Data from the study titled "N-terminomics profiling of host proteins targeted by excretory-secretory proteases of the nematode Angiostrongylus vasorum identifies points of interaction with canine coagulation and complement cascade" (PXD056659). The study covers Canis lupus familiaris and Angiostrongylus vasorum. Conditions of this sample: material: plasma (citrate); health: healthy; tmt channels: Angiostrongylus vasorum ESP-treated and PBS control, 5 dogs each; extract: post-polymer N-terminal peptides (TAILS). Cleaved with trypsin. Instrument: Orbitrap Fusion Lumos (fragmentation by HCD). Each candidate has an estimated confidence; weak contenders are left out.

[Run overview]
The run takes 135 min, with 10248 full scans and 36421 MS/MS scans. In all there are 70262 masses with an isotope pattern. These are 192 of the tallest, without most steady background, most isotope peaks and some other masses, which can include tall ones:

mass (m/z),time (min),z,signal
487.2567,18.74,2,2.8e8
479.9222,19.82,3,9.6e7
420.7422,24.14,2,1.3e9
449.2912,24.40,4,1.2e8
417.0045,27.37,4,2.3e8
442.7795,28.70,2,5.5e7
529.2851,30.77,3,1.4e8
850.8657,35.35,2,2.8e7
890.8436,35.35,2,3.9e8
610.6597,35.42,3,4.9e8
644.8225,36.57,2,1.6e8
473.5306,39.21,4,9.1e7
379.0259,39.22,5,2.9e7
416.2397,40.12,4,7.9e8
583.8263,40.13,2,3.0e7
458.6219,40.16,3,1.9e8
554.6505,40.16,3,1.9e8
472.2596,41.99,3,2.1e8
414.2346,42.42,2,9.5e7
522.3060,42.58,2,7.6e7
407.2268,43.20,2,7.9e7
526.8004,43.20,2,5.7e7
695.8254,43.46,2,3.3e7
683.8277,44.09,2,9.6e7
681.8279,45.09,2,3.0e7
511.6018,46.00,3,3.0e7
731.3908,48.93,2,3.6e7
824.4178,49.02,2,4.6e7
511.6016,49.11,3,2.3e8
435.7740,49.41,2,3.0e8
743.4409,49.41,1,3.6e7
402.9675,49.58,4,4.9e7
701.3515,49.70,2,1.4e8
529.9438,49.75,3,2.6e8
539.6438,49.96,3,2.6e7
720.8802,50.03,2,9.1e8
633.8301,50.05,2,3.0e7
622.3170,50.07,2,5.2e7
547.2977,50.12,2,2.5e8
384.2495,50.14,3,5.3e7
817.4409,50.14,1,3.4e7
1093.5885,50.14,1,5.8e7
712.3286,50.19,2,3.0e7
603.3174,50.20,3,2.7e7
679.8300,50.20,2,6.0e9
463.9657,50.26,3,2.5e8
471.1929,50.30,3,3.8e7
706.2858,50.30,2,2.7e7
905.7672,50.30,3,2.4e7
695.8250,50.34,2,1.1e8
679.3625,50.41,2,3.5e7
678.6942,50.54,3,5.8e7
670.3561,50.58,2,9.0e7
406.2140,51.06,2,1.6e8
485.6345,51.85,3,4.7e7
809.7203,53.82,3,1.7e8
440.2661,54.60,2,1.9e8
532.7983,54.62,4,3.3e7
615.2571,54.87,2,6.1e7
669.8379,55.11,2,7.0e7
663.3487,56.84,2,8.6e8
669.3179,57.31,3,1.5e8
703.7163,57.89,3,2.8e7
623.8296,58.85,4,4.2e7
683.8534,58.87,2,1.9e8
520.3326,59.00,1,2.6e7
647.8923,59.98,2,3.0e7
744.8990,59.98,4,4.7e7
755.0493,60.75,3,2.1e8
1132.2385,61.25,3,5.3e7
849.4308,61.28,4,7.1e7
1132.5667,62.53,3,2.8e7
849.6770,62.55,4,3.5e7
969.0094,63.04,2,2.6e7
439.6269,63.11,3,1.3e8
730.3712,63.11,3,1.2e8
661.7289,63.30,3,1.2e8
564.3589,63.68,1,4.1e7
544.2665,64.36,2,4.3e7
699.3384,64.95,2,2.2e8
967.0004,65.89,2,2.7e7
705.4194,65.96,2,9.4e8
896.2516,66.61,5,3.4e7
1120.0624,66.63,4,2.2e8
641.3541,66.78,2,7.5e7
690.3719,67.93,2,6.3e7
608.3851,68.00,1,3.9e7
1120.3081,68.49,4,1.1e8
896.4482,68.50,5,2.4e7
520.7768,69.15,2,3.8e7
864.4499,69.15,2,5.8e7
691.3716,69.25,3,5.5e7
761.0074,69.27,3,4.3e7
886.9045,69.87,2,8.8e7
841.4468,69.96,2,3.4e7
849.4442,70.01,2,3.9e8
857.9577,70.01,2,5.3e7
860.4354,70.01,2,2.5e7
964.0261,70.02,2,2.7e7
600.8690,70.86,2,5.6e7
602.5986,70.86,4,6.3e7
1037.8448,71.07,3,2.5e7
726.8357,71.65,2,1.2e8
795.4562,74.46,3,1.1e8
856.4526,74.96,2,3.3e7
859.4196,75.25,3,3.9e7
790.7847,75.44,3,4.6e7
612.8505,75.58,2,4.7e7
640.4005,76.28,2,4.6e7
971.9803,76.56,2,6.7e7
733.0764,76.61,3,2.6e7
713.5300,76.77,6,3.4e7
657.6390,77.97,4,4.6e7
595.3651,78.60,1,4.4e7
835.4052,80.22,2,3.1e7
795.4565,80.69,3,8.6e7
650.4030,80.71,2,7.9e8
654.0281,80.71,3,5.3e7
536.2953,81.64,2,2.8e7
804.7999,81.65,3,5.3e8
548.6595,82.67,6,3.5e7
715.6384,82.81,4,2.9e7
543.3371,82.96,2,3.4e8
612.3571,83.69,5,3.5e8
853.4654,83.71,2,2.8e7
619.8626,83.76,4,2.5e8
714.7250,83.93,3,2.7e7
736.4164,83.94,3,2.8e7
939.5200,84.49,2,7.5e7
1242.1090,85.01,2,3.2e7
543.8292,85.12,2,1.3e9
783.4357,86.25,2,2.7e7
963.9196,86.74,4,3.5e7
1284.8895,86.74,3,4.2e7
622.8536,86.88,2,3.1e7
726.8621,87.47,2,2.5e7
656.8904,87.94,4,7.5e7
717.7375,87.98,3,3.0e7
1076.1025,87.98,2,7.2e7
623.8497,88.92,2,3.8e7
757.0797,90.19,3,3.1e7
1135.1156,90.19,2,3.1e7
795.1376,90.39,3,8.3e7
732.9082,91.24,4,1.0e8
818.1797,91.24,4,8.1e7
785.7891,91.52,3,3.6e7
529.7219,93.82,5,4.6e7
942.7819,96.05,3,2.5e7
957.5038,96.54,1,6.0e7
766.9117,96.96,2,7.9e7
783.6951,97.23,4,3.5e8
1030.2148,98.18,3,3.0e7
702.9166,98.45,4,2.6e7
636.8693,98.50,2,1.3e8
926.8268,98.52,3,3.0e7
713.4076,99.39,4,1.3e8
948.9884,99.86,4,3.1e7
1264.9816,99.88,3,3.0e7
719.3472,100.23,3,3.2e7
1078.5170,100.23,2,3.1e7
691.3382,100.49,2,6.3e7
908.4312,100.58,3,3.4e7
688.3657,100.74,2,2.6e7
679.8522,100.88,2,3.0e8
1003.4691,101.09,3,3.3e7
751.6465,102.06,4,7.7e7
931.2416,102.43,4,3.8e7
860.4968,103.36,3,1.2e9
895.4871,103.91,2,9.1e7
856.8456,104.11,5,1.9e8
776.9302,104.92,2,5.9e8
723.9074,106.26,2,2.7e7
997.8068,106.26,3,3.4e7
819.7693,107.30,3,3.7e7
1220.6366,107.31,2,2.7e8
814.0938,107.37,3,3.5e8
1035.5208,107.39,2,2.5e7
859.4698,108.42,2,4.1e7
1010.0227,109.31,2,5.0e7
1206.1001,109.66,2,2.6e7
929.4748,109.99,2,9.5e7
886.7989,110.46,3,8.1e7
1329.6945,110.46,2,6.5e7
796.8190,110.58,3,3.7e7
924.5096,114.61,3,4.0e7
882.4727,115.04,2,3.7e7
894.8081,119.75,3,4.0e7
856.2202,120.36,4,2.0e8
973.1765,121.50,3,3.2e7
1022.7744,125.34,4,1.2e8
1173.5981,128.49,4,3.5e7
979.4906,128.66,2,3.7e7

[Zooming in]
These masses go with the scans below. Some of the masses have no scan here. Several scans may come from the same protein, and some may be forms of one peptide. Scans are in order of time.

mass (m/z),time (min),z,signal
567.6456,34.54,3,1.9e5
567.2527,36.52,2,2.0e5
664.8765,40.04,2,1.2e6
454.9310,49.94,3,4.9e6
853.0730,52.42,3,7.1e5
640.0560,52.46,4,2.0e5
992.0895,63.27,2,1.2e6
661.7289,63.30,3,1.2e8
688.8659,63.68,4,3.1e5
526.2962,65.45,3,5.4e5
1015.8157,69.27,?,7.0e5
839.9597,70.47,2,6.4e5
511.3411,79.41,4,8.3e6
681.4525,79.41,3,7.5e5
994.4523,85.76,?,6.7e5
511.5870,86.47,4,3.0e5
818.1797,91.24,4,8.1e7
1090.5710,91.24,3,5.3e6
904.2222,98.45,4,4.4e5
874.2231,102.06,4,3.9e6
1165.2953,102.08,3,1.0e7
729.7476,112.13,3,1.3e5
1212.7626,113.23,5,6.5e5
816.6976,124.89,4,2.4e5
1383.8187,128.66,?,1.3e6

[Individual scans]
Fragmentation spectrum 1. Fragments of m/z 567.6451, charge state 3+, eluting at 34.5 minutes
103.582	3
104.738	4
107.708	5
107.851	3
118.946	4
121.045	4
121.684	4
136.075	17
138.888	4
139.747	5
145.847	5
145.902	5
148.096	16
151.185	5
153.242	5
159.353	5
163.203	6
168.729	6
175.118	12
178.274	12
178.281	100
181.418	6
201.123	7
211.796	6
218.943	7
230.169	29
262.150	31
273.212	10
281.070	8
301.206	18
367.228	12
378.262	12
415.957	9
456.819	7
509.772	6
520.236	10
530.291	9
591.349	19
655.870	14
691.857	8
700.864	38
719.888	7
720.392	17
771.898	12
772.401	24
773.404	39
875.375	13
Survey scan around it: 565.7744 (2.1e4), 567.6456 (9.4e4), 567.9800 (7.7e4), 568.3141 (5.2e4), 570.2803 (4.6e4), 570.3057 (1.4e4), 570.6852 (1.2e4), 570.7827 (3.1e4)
Marked peaks: y10^2+ (700.86), y2 (262.15), whole tag (230.17), b7^2+ (591.35), b1 (301.21), b9^2+ (720.39), b8^2+ (655.87), y7 (875.38), b3^2+ (378.26), y1 (175.12), a1 (273.21), y4 (520.24), y10-H2O^2+ (691.86)
Peptide call: (tmt)-APK(tmt)APEEEESR (0.99)

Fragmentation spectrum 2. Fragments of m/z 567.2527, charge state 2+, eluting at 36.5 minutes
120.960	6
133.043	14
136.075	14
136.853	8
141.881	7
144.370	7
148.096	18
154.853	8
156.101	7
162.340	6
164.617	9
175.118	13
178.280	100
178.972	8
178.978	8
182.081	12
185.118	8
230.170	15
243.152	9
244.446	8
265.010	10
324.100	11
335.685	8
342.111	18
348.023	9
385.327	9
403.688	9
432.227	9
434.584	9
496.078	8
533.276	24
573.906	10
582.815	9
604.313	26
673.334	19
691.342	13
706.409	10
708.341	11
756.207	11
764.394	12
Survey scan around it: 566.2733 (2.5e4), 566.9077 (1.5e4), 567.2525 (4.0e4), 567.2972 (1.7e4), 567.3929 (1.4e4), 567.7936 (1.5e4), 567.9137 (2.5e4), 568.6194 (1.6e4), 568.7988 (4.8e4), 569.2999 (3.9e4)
Marked peaks: b4 (604.31), b3 (533.28), b5-H2O (673.33), y2 (342.11), whole tag (230.17), Imm-Y (136.08), Imm-C(cam) (133.04), b5 (691.34), y1 (182.08), y2-H2O (324.10), b2 (432.23)
Peptide call: (tmt)-SDTASTC(cam)Y (0.99)

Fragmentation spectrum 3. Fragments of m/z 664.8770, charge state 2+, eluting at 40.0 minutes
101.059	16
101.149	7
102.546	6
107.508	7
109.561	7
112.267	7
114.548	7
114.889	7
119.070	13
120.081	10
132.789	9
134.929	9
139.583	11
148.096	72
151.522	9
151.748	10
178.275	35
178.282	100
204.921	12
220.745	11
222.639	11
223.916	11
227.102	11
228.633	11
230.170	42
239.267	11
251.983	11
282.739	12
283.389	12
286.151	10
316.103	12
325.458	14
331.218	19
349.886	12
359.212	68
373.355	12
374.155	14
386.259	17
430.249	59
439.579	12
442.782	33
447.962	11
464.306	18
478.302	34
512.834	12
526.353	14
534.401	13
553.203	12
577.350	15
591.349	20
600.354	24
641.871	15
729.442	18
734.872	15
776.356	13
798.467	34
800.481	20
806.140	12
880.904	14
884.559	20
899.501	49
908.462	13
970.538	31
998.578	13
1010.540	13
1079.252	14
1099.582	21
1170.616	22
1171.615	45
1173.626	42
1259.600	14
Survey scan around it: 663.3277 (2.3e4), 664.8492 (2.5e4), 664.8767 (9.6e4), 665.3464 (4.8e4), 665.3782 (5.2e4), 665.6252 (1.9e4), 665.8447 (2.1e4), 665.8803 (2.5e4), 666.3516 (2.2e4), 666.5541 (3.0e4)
Marked peaks: b1 (359.21), b2 (430.25), y6 (899.50), whole tag (230.17), b5^2+ (478.30), b4^2+ (442.78), y7 (970.54), b7^2+ (591.35), b4 (884.56), a1 (331.22), y3 (374.16), APK(tmt) internal (526.35)
Peptide call: (tmt)-EAPK(tmt)APEE (0.90)

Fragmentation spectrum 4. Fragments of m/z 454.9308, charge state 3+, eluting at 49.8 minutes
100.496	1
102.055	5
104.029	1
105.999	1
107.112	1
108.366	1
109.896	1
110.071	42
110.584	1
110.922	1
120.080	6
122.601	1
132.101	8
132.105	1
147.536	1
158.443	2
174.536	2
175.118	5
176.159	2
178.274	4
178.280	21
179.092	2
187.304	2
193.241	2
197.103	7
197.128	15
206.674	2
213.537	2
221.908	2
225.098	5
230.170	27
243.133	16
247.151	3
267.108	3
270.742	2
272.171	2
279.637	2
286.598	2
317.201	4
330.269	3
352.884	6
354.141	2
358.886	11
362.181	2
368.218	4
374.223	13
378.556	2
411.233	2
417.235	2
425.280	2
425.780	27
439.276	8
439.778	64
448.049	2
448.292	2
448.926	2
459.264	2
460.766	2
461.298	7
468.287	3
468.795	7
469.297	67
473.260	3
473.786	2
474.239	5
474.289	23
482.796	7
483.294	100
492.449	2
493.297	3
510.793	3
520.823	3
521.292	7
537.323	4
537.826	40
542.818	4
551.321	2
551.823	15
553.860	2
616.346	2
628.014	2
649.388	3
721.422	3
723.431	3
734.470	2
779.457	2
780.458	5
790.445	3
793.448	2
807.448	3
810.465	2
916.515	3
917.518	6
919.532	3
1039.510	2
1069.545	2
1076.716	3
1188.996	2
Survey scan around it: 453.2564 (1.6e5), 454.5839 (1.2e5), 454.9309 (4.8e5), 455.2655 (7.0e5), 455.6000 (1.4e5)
Marked peaks: b5^2+ (483.29), b4^2+ (439.78), Imm-H (110.07), whole tag (230.17), b5-H2O^2+ (474.29), y2-H2O (243.13), b6^2+ (551.82), b2 (374.22), y1 (132.10), SH-CO internal (197.10), b3 (521.29), Imm-F (120.08), SH internal (225.10), Imm-E (102.06), b1 (317.20), b6-H2O^2+ (542.82), HE internal (267.11), GFK(tmt)S internal (649.39), a3 (493.30), precursor-H2O^3+ (448.93), SHE internal (354.14), b7^2+ (616.35)
Peptide call: (tmt)-SGFK(tmt)SHEL (0.99)

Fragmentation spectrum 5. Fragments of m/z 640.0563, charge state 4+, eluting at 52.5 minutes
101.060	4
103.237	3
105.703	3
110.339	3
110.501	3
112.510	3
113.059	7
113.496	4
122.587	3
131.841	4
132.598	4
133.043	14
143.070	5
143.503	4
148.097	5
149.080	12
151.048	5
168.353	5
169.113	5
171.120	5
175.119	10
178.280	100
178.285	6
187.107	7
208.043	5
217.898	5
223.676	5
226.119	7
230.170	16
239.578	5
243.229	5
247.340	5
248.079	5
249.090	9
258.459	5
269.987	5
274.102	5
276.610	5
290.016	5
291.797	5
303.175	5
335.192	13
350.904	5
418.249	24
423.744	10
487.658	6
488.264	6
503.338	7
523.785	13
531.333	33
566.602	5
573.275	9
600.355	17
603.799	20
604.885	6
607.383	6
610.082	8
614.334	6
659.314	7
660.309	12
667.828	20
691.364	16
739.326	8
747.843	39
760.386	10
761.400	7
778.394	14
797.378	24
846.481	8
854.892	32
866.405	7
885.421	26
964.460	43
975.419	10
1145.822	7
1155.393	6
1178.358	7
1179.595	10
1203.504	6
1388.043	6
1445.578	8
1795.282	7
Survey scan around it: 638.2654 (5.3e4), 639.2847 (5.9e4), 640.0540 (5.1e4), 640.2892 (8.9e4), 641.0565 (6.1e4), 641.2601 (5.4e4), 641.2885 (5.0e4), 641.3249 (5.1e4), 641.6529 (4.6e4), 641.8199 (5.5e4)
Marked peaks: b7 (964.46), y10^2+ (747.84), b3 (531.33), y12^2+ (854.89), y11^2+ (797.38), b2 (418.25), y9^2+ (667.83), y8^2+ (603.80), b4 (691.36), whole tag (230.17), b5 (778.39), Imm-C(cam) (133.04), y7^2+ (523.79), b5-H2O (760.39), y1 (175.12), y5^2+ (423.74), y10-NH3^2+ (739.33), y5 (846.48), y9-NH3^2+ (659.31), a3 (503.34), y6^2+ (488.26), SAD internal (274.10)
Peptide call: (tmt)-STLC(cam)SADVC(cam)QC(cam)AEGK(tmt)C(cam)PR (0.99)

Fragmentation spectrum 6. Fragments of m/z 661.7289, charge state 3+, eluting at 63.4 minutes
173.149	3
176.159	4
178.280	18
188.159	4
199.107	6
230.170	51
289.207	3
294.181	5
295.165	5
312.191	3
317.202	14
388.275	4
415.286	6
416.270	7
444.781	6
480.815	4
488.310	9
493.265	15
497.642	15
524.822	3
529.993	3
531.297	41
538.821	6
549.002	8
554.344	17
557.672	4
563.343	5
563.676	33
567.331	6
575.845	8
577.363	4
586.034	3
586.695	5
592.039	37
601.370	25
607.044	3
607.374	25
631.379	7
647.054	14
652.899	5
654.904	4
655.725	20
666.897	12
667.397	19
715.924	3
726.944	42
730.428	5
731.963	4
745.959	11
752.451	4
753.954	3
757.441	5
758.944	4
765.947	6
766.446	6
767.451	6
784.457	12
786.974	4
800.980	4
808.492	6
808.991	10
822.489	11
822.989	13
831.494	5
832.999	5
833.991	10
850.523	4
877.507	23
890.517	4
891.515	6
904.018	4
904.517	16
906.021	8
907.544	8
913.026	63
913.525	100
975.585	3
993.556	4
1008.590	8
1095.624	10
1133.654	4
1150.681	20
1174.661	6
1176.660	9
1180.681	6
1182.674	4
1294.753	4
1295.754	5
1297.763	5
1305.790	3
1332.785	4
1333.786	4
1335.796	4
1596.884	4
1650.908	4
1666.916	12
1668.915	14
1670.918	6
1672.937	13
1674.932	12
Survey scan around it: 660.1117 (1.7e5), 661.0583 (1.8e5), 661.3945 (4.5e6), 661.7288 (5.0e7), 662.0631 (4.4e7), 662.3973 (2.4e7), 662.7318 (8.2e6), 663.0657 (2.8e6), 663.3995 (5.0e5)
Marked peaks: whole tag (230.17), y9^2+ (726.94), b3 (531.30), precursor-H2O^3+ (655.73), y4 (493.27), b1 (317.20), y10^2+ (784.46), b8^2+ (745.96), y8 (1095.62), y11^2+ (833.99), y7 (1008.59), y6 (907.54), b2 (416.27), b4^2+ (444.78), b6^2+ (538.82), b7^2+ (567.33), y2 (295.17), PTL-H2O internal (294.18), y5 (850.52), y6-NH3 (890.52), a2 (388.28), b7 (1133.65), a1 (289.21), PTL internal (312.19), b5 (975.59)
Peptide call: (tmt)-SVDK(tmt)STGK(tmt)PTLY (0.99)

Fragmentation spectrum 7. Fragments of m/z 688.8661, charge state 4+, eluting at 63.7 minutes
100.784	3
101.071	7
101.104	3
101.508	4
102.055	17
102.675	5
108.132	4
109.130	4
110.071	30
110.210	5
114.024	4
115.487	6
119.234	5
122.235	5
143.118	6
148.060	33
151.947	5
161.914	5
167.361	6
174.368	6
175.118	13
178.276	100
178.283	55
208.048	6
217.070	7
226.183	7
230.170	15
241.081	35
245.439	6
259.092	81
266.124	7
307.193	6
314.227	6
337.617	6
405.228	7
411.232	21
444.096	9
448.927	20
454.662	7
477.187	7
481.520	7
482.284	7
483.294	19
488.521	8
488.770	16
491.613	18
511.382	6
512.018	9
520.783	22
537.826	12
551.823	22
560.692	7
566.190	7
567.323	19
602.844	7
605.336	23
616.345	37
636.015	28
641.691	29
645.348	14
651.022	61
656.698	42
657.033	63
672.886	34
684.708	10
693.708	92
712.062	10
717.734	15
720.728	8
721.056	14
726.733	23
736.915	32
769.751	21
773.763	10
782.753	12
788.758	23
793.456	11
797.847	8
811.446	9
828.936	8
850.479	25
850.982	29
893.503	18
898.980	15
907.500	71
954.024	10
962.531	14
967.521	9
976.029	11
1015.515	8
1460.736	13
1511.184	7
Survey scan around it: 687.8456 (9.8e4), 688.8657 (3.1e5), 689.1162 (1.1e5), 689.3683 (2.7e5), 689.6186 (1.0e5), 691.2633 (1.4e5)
Against scan 4, this peptide measures about 1389.66 Da heavier. Recurring here: scan 4's b5^2+, b6^2+ and b7^2+.
Marked peaks: b14^3+ (693.71), y2-H2O (259.09), b12^2+ (907.50), b13^3+ (651.02), b7^2+ (616.35), b8^2+ (672.89), y1 (148.06), b9^2+ (736.92), Imm-H (110.07), b11^2+ 13C (850.98), b11^2+ (850.48), b15^3+ (726.73), b12^3+ (605.34), b6^2+ (551.82), b7^3+ (411.23), b8^3+ (448.93), b11^3+ (567.32), b5^2+ (483.29), b9^3+ (491.61), Imm-E (102.06), whole tag (230.17), b12-NH3^2+ (898.98), b10^2+ (793.46), b13^2+ (976.03), b13-NH3^2+ (967.52), HQ internal (266.12), Imm-Q (101.07)
Peptide call: (tmt)-SGFK(tmt)SHELQLNNHQVQGLEE (0.99)

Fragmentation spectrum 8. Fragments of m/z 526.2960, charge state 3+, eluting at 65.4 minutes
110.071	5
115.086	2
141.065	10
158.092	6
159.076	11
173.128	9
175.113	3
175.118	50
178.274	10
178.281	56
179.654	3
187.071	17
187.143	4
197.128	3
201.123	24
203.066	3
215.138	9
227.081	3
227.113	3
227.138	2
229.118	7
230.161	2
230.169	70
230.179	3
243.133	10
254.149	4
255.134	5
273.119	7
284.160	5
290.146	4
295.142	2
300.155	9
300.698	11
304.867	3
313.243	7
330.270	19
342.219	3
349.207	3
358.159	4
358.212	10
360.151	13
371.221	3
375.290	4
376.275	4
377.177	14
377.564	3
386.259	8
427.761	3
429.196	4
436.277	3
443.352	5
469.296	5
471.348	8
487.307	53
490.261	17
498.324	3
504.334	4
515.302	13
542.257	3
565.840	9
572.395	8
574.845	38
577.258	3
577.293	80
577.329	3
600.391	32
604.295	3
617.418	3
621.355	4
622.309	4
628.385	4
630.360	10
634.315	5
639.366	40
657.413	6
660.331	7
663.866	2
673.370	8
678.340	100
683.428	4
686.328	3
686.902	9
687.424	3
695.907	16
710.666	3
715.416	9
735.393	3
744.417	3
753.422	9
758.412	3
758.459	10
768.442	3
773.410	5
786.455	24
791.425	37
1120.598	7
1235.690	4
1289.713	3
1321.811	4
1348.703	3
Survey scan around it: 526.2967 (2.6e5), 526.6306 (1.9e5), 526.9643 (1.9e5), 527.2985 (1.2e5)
Marked peaks: y6 (678.34), y5 (577.29), whole tag (230.17), EK(tmt) internal (487.31), y1 (175.12), y9^2+ (639.37), y8^2+ (574.85), y7 (791.43), LEK(tmt) internal (600.39), SL internal (201.12), b5 (786.46), b2 (187.07), y4 (490.26), y10^2+ (695.91), y3 (377.18), y3-NH3 (360.15), a2 (159.08), LE internal (243.13), a5 (758.46), y9-H2O^2+ (630.36), y10-H2O^2+ (686.90), y11^2+ (753.42), b3 (300.16), LT internal (215.14), DLEK(tmt) internal (715.42), SL-CO internal (173.13), y8-H2O^2+ (565.84), K(tmt)LT internal (572.40), K(tmt)L internal (471.35), y2-NH3 (273.12), DL internal (229.12), y6-H2O (660.33), y1-NH3 (158.09), EK(tmt)-H2O internal (469.30), y7-H2O (773.41), K(tmt)L-CO internal (443.35), DLE internal (358.16), b4 (429.20), y2 (290.15), LT-CO internal (187.14), y11-H2O^2+ (744.42), b5-H2O (768.44), LT-H2O internal (197.13), SD internal (203.07)
Peptide call: ADLEK(tmt)LTSLSDR (0.99)

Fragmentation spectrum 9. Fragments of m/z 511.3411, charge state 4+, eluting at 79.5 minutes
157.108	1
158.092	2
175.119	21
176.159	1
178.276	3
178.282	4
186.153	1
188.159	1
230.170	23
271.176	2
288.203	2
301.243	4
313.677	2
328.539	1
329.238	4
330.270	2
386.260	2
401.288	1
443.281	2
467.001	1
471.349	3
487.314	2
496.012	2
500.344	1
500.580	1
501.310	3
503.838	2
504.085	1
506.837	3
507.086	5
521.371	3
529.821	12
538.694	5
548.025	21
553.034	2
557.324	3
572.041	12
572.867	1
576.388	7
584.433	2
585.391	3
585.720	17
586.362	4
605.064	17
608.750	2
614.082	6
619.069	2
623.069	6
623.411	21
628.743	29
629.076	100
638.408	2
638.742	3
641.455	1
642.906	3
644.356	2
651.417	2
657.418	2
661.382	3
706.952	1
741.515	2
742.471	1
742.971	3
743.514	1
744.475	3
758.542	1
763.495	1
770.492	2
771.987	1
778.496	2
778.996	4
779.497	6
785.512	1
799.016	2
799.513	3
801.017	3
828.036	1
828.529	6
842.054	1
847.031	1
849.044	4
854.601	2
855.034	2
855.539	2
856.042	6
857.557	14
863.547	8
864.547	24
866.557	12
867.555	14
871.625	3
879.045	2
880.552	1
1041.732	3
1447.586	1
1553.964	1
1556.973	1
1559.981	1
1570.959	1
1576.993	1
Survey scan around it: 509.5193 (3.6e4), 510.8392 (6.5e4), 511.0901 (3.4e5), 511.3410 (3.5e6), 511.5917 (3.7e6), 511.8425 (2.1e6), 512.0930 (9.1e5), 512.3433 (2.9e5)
Marked peaks: whole tag (230.17), y1 (175.12), b10^3+ (548.03), b12^3+ (623.41), b11^3+ (585.72), y12^2+ (857.56), y12^3+ (572.04), b7^2+ (529.82), precursor-NH3^4+ (507.09), a1 (301.24), b1 (329.24), y12-NH3^2+ (849.04), b8^2+ (586.36), b4 (557.32), b6^2+ (501.31), precursor-H2O^4+ (506.84), b9^2+ (642.91), y7 (1041.73), y7^2+ (521.37), y5 (871.63), y5-NH3 (854.60), ILK(tmt) internal (584.43), y9^3+ (496.01), y4-NH3 (741.52), b2 (386.26), y11^3+ (553.03), y1-NH3 (158.09), y2-NH3 (271.18), b3 (443.28), y2 (288.20), b5 (644.36), K(tmt)GIL internal (641.46), y3 (401.29), y4 (758.54), y8^3+ (467.00), y9^2+ (743.51), y1-H2O (157.11)
Peptide call: (tmt)-VGGNSK(tmt)GILK(tmt)ILR (0.99)

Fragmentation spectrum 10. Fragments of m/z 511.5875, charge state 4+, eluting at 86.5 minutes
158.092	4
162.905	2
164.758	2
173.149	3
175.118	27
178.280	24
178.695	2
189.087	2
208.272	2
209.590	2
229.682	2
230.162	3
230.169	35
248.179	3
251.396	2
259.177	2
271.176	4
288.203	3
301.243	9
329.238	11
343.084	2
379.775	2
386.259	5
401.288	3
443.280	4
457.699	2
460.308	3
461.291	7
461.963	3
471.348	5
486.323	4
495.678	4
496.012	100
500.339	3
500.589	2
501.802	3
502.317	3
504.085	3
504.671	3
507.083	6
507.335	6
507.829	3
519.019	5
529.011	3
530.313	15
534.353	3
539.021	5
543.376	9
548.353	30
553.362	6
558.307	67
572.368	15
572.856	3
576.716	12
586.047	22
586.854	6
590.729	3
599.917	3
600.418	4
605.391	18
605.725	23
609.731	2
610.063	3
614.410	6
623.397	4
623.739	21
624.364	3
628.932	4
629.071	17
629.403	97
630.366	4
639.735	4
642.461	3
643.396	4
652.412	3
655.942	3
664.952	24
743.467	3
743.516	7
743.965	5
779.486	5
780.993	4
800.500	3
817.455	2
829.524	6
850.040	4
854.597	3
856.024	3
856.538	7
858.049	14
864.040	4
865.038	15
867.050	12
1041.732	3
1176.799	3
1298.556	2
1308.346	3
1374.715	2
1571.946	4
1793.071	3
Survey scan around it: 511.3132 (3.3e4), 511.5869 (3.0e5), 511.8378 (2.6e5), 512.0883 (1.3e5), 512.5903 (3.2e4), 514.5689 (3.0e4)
Relative to scan 9, the neutral mass is about 0.99 Da heavier. Recurring here: that scan's b2, b3, y1, y2, y3, y7, y9^2+ and y9^3+. Shifted by that mass, divided by the ion's charge: scan 9's b4 to 558.31, b6^2+ to 501.80, b7^2+ to 530.31, b8^2+ to 586.85, b9^2+ to 643.40.
Marked peaks: y9^3+ (496.01), b4 (558.31), whole tag (230.17), b10^3+ (548.35), y1 (175.12), b11^3+ (586.05), b12^3+ (623.74), y12^3+ (572.37), b7^2+ (530.31), y12^2+ (858.05), b1 (329.24), a1 (301.24), y9^2+ (743.52), b8^2+ (586.85), precursor-H2O^4+ 13C (507.34), y11^3+ (553.36), precursor-H2O^4+ (507.08), LK(tmt) internal (471.35), b2 (386.26), y1-NH3 (158.09), b3 (443.28), b9^2+ (643.40), y2-NH3 (271.18), b6^2+ (501.80), y2 (288.20), y7 (1041.73), y3 (401.29), y5-NH3 (854.60), y10^3+ (534.35), SK(tmt)G internal (502.32), y4^2+ (379.78)
Peptide call: (tmt)-VGGN(deam)SK(tmt)GILK(tmt)ILR (0.99)

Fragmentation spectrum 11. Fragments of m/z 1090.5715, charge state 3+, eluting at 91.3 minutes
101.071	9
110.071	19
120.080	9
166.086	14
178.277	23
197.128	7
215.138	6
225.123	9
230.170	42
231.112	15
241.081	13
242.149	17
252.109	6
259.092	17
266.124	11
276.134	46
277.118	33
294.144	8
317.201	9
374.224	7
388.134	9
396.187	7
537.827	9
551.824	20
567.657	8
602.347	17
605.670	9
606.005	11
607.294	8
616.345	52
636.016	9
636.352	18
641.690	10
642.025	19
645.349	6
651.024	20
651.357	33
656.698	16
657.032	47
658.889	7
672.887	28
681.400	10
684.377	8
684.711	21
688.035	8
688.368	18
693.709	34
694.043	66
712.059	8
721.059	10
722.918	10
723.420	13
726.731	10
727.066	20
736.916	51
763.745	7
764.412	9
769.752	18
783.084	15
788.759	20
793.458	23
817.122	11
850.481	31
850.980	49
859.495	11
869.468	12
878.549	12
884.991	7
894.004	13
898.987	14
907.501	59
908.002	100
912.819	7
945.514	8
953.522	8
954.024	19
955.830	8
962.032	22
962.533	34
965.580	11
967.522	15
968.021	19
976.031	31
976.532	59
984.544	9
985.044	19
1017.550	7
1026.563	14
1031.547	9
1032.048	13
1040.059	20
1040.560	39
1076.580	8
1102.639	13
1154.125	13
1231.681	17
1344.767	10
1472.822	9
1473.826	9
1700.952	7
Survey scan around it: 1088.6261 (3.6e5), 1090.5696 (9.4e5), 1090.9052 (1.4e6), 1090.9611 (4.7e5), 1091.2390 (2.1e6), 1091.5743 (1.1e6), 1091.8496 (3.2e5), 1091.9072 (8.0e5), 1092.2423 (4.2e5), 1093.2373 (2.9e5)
Compared with scan 7, the neutral mass is about 517.26 Da heavier. Shared peaks include that scan's b6^2+, b7^2+, b8^2+, b9^2+, b10^2+, b11^2+, b12^2+ and b13^2+.
Marked peaks: b12^2+ 13C (908.00), b12^2+ (907.50), b13^2+ 13C (976.53), b7^2+ (616.35), b9^2+ (736.92), b11^2+ 13C (850.98), y2-H2O (276.13), whole tag (230.17), b14^2+ 13C (1040.56), y2-NH3 (277.12), b13^2+ (976.03), b11^2+ (850.48), b8^2+ (672.89), b10^2+ (793.46), b6^2+ (551.82), b14^2+ (1040.06), b13-NH3^2+ 13C (968.02), Imm-H (110.07), b7 (1231.68), b13-NH3^2+ (967.52), y1 (166.09), b12-NH3^2+ (898.99), b14-NH3^2+ 13C (1032.05), b6 (1102.64), b4 (878.55), b5 (965.58), b8 (1344.77), b9 13C (1473.83), Imm-Q (101.07), EEE internal (388.13), b1 (317.20), b9 (1472.82), Imm-F (120.08), b14-NH3^2+ (1031.55), y2 (294.14), b2 (374.22)
Peptide call: (tmt)-SGFK(tmt)SHELQLNNHQVQGLEEELQF (0.99)

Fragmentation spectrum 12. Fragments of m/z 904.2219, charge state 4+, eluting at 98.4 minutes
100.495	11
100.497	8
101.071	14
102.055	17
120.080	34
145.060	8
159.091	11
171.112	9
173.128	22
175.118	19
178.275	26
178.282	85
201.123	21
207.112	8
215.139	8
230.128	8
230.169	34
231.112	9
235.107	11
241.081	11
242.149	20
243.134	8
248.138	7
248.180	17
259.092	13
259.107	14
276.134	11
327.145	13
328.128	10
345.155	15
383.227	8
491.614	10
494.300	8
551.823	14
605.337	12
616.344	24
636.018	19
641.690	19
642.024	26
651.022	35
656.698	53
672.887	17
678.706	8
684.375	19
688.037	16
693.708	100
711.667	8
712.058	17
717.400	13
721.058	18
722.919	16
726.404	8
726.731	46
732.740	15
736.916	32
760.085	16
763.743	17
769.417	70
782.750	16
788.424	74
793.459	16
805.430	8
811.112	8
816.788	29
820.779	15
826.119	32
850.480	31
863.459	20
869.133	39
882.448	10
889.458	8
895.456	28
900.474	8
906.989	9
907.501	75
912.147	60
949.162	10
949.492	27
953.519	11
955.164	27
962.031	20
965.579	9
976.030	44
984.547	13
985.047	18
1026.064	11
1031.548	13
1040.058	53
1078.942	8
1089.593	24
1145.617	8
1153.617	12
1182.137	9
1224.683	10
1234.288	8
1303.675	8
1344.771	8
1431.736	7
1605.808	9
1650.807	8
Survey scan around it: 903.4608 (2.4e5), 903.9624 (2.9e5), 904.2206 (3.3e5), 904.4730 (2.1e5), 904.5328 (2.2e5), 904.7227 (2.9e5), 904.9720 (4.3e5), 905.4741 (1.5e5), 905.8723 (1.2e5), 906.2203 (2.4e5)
Relative to scan 11, the neutral mass is about 344.17 Da heavier. Shared peaks include scan 11's b8, b8^2+, b9^2+, b10^2+, b11^2+, b12^2+, b13^2+ and b14^2+.
Marked peaks: b14^3+ (693.71), b12^2+ (907.50), b17^3+ (788.42), b16^3+ (769.42), b20^3+ (912.15), b14^2+ (1040.06), b15^3+ (726.73), b13^2+ (976.03), b19^3+ (869.13), b13^3+ (651.02), whole tag (230.17), Imm-F (120.08), b18^3+ (826.12), b9^2+ (736.92), b11^2+ (850.48), b21^3+ (955.16), b7^2+ (616.34), b15^2+ (1089.59), SL-CO internal (173.13), SL internal (201.12), LQ internal (242.15), Imm-E (102.06), b8^2+ (672.89), b10^2+ (793.46), Imm-Q (101.07), b6^2+ (551.82), EE internal (259.09), b14-NH3^2+ (1031.55), b16^2+ (1153.62), b12^3+ (605.34), FS internal (235.11), EE-H2O internal (241.08), QF internal (276.13), b9^3+ (491.61), b17^2+ (1182.14), GL internal (171.11), b5 (965.58), y2-H2O (145.06), FS-CO internal (207.11), b8 (1344.77), EL-CO internal (215.14), EL internal (243.13), QF-CO internal (248.14)
Peptide call: (tmt)-SGFK(tmt)SHELQLNNHQVQGLEEELQFSLGS (0.99)

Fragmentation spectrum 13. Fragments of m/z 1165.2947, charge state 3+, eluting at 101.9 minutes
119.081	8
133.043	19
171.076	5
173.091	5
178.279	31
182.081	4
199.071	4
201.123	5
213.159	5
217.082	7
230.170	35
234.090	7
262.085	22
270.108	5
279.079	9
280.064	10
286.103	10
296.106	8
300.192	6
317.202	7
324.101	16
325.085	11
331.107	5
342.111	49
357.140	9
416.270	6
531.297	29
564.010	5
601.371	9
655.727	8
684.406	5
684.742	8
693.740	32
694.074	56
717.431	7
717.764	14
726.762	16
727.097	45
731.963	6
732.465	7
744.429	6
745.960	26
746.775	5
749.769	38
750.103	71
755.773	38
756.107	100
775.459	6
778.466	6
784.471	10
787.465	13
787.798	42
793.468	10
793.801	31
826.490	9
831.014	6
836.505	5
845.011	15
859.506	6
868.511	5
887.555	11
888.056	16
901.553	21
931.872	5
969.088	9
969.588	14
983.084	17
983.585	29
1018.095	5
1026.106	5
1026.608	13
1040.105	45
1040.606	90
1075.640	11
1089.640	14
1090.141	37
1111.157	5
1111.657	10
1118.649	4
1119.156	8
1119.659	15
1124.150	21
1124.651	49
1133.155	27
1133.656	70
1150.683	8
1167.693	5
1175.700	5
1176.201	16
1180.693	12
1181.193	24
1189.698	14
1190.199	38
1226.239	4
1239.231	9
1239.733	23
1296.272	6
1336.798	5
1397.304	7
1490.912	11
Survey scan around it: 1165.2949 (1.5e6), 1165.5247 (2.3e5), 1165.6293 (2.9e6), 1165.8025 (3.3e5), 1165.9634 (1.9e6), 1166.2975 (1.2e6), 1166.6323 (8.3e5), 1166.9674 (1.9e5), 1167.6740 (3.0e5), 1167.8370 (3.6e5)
Relative to scan 6, this peptide measures about 1510.70 Da heavier. The peaks in common include scan 6's b1, b2, b3, b7 and b8^2+.
Marked peaks: b13^2+ 13C (1040.61), b7 (1133.66), y2 (342.11), b15-NH3^2+ (1124.65), b13^2+ (1040.11), b16^2+ 13C (1190.20), b14^2+ 13C (1090.14), whole tag (230.17), b3 (531.30), b12^2+ 13C (983.59), b15^2+ (1133.16), b8^2+ (745.96), b16-NH3^2+ (1181.19), b17^2+ 13C (1239.73), b11^2+ (901.55), b15-H2O^2+ (1124.15), Imm-C(cam) (133.04), b12^2+ (983.08), y2-H2O (324.10), b10^2+ (845.01), b14^2+ (1089.64), b16^2+ (1189.70), b16-H2O^2+ (1180.69), b8 (1490.91), b17^2+ (1239.23), b1 (317.20), VSL internal (300.19), b2 (416.27), b10-NH3^2+ (836.51), y1 (182.08)
Peptide call: (tmt)-SVDK(tmt)STGK(tmt)PTLYNVSLVLSDTASTC(cam)Y (0.99)

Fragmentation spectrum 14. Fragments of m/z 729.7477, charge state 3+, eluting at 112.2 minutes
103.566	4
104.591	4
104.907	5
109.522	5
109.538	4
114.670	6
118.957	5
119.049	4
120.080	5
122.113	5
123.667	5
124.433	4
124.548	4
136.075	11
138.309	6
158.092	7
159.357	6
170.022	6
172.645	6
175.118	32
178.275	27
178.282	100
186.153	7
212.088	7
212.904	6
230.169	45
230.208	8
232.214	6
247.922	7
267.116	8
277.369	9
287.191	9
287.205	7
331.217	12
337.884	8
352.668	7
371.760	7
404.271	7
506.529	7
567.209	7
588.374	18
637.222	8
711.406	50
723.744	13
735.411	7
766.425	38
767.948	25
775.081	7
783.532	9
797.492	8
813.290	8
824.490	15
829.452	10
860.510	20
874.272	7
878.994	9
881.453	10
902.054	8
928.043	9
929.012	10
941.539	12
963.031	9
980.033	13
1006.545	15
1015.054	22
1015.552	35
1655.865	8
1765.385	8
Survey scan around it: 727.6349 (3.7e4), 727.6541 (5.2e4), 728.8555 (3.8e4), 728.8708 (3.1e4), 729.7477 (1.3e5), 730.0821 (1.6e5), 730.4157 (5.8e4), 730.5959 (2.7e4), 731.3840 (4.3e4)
Marked peaks: b9^2+ (711.41), whole tag (230.17), y6 (766.43), y1 (175.12), b10^2+ (767.95), b7^2+ (588.37), b11^2+ (824.49), precursor-H2O^3+ (723.74), b13^2+ (941.54), b1 (331.22), Imm-Y (136.08), y14^2+ (929.01), y7 (881.45), y1-NH3 (158.09), a2 (404.27)
Peptide call: (tmt)-TTVSTVK(tmt)MDILAYMR (0.99)

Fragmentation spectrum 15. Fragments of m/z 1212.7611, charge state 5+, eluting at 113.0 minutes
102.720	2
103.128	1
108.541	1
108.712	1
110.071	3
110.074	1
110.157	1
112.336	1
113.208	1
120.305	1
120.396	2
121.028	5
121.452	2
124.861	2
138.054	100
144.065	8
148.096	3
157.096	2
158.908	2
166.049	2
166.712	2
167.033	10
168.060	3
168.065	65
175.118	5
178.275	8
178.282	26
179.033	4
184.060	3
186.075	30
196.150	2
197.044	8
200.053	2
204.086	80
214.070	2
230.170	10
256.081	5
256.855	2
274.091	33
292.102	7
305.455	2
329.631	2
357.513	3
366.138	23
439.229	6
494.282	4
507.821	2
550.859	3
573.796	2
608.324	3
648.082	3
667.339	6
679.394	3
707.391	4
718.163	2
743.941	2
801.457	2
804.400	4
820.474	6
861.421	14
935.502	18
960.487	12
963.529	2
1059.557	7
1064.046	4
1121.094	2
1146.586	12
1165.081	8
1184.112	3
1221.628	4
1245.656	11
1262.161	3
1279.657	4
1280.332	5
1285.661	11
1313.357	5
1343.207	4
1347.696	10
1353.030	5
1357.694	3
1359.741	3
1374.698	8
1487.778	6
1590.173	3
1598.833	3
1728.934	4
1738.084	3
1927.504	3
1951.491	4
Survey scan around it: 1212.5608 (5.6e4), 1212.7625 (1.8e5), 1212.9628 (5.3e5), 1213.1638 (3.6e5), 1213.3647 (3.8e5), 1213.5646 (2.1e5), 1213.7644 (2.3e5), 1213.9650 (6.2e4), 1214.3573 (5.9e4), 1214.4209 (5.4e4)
Marked peaks: ox HexNAc fragment (138.05), ox HexNAc (204.09), ox HexNAc-2H2O (168.07), ox NeuAc-H2O (274.09), ox HexNAc-H2O (186.08), ox HexHexNAc (366.14), b6 (935.50), y7 (861.42), y10 (1146.59), y8 (960.49), y11 (1245.66), whole tag (230.17), y12 (1374.70), ox HexNAc fragment (144.07), y9 (1059.56), ox NeuAc (292.10), y13 (1487.78), y5 (667.34), b5 (820.47), y3 (439.23), Y1^3+ (1353.03), y1 (175.12), y15 (1728.93), b4 (707.39), y6 (804.40), b2 (494.28), Y0^2+ (1927.50), b3 (608.32), a4 (679.39), b16^2+ (1184.11), Imm-H (110.07), y10^2+ (573.80), VG internal (157.10)
Peptide call: (tmt)-TYNVLDLK(tmt)N(HexNAc4Hex5NeuAc2)TTC(cam)EDLQIEVSVVGHVEYTR picked at isotope +1 (0.90)

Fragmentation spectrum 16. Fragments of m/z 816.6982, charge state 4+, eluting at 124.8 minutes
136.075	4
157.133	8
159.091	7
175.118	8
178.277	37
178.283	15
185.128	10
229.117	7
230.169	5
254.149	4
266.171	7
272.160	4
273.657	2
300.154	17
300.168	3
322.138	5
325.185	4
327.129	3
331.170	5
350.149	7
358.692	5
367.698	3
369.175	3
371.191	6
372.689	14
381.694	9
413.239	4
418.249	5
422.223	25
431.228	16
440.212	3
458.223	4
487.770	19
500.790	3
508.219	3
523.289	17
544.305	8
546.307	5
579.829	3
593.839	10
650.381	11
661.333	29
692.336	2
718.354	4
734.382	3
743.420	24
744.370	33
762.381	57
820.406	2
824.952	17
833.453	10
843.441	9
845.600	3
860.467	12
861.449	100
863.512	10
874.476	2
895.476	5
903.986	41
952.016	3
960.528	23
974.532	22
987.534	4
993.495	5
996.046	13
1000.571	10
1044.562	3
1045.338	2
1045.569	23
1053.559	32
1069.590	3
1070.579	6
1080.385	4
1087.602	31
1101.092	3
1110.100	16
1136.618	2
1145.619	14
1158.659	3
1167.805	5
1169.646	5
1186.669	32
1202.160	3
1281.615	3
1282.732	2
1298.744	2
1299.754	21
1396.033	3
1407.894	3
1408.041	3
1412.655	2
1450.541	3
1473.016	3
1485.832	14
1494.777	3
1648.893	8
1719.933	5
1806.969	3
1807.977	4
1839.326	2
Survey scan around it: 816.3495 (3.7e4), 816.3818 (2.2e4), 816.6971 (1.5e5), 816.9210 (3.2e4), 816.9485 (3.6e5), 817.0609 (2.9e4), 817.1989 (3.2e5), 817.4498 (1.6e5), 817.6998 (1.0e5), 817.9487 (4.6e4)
Marked peaks: b6 (861.45), b5 (762.38), y13^2+ (903.99), b5-H2O (744.37), y16^2+ (1053.56), y8 (1186.67), y7 (1087.60), b4 (661.33), y10^2+ (743.42), y14^2+ (960.53), b8 (1045.57), b7 (974.53), y9 (1299.75), y11^2+ (824.95), ALD internal (300.15), y17^2+ (1110.10), y18^2+ (1145.62), y10 (1485.83), y15^2+ (996.05), y12^2+ (860.47), y9^2+ (650.38), y8^2+ (593.84), a6 (833.45), y6 (1000.57), y5 (863.51), IA internal (185.13), b6-H2O (843.44), IA-CO internal (157.13), y1 (175.12), y11 (1648.89), y7^2+ (544.31), Imm-W (159.09), YW internal (350.15), LD internal (229.12), y7-NH3 (1070.58), ALDA internal (371.19), b3 (546.31), y8-NH3 (1169.65), whole tag (230.17), SAY internal (322.14), y13-NH3^2+ (895.48), y12 (1719.93), b2 (418.25), ALS internal (272.16), IALD internal (413.24), y13 13C (1807.98), b23^3+ (987.53), ALS-H2O internal (254.15), Imm-Y (136.08), y14-NH3^2+ (952.02), y16-H2O^2+ (1044.56), y19^2+ (1202.16), SAYW internal (508.22), y6^2+ (500.79), WI internal (300.17), b9 (1158.66), a5 (734.38), y7-H2O (1069.59), y13 (1806.97), y17-H2O^2+ (1101.09), y9-NH3 (1282.73), y18-H2O^2+ (1136.62)
Peptide call: (tmt)-STQDTVIALDALSAYWIVSHTTK(tmt)ER (0.99)

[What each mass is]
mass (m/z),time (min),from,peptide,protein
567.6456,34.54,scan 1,(tmt)-APK(tmt)APEEEESR,C4a anaphylatoxin (A0A8P0PB17)
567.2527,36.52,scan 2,(tmt)-SDTASTC(cam)Y,Ig-like domain-containing protein (A0A8P0TLC0)
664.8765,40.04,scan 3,(tmt)-EAPK(tmt)APEE,C4a anaphylatoxin (A0A8P0PB17)
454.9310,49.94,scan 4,(tmt)-SGFK(tmt)SHEL,C4a anaphylatoxin (A0A8P0PB17)
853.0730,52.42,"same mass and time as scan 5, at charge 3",(tmt)-STLC(cam)SADVC(cam)QC(cam)AEGK(tmt)C(cam)PR,C4a anaphylatoxin (A0A8P0PB17)
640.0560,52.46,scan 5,(tmt)-STLC(cam)SADVC(cam)QC(cam)AEGK(tmt)C(cam)PR,C4a anaphylatoxin (A0A8P0PB17)
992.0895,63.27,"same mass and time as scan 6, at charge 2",(tmt)-SVDK(tmt)STGK(tmt)PTLY,Ig-like domain-containing protein (A0A8P0TLC0)
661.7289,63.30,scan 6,(tmt)-SVDK(tmt)STGK(tmt)PTLY,Ig-like domain-containing protein (A0A8P0TLC0)
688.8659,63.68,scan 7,(tmt)-SGFK(tmt)SHELQLNNHQVQGLEE,C4a anaphylatoxin (A0A8P0PB17)
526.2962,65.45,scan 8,ADLEK(tmt)LTSLSDR,C4a anaphylatoxin (A0A8P0PB17)
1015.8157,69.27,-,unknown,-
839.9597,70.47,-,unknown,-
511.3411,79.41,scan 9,(tmt)-VGGNSK(tmt)GILK(tmt)ILR,C4a anaphylatoxin (A0A8P0PB17)
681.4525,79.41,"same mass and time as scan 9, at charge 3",(tmt)-VGGNSK(tmt)GILK(tmt)ILR,C4a anaphylatoxin (A0A8P0PB17)
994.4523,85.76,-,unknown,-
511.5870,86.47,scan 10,(tmt)-VGGN(deam)SK(tmt)GILK(tmt)ILR,C4a anaphylatoxin (A0A8P0PB17)
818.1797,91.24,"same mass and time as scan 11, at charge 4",(tmt)-SGFK(tmt)SHELQLNNHQVQGLEEELQF,C4a anaphylatoxin (A0A8P0PB17)
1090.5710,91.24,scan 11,(tmt)-SGFK(tmt)SHELQLNNHQVQGLEEELQF,C4a anaphylatoxin (A0A8P0PB17)
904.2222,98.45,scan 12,(tmt)-SGFK(tmt)SHELQLNNHQVQGLEEELQFSLGS,C4a anaphylatoxin (A0A8P0PB17)
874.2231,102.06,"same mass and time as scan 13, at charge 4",(tmt)-SVDK(tmt)STGK(tmt)PTLYNVSLVLSDTASTC(cam)Y,Ig-like domain-containing protein (A0A8P0TLC0)
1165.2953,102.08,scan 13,(tmt)-SVDK(tmt)STGK(tmt)PTLYNVSLVLSDTASTC(cam)Y,Ig-like domain-containing protein (A0A8P0TLC0)
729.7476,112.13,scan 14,(tmt)-TTVSTVK(tmt)MDILAYMR,GPX3
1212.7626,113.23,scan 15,(tmt)-TYNVLDLK(tmt)N(HexNAc4Hex5NeuAc2)TTC(cam)EDLQIEVSVVGHVEYTR picked at isotope +1,C4a anaphylatoxin (A0A8P0PB17)
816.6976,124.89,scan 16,(tmt)-STQDTVIALDALSAYWIVSHTTK(tmt)ER,C4a anaphylatoxin (A0A8P0PB17)
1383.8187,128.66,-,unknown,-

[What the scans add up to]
- Scans 1, 3, 4, 5, 7, 8, 9, 10, 11, 12, 15 and 16: 11 peptides of C4a anaphylatoxin (LOC481722, A0A8P0PB17, Canis lupus). These scans cover residues 1455-1479, 1491-1518, 1524-1565, 1608-1619, 1653-1664 and 1734-1751 of its 1898 residues.
- Scans 2, 6 and 13: 3 peptides of Ig-like domain-containing protein (A0A8P0TLC0, Canis lupus). These scans cover residues 101-126 of its 126 residues.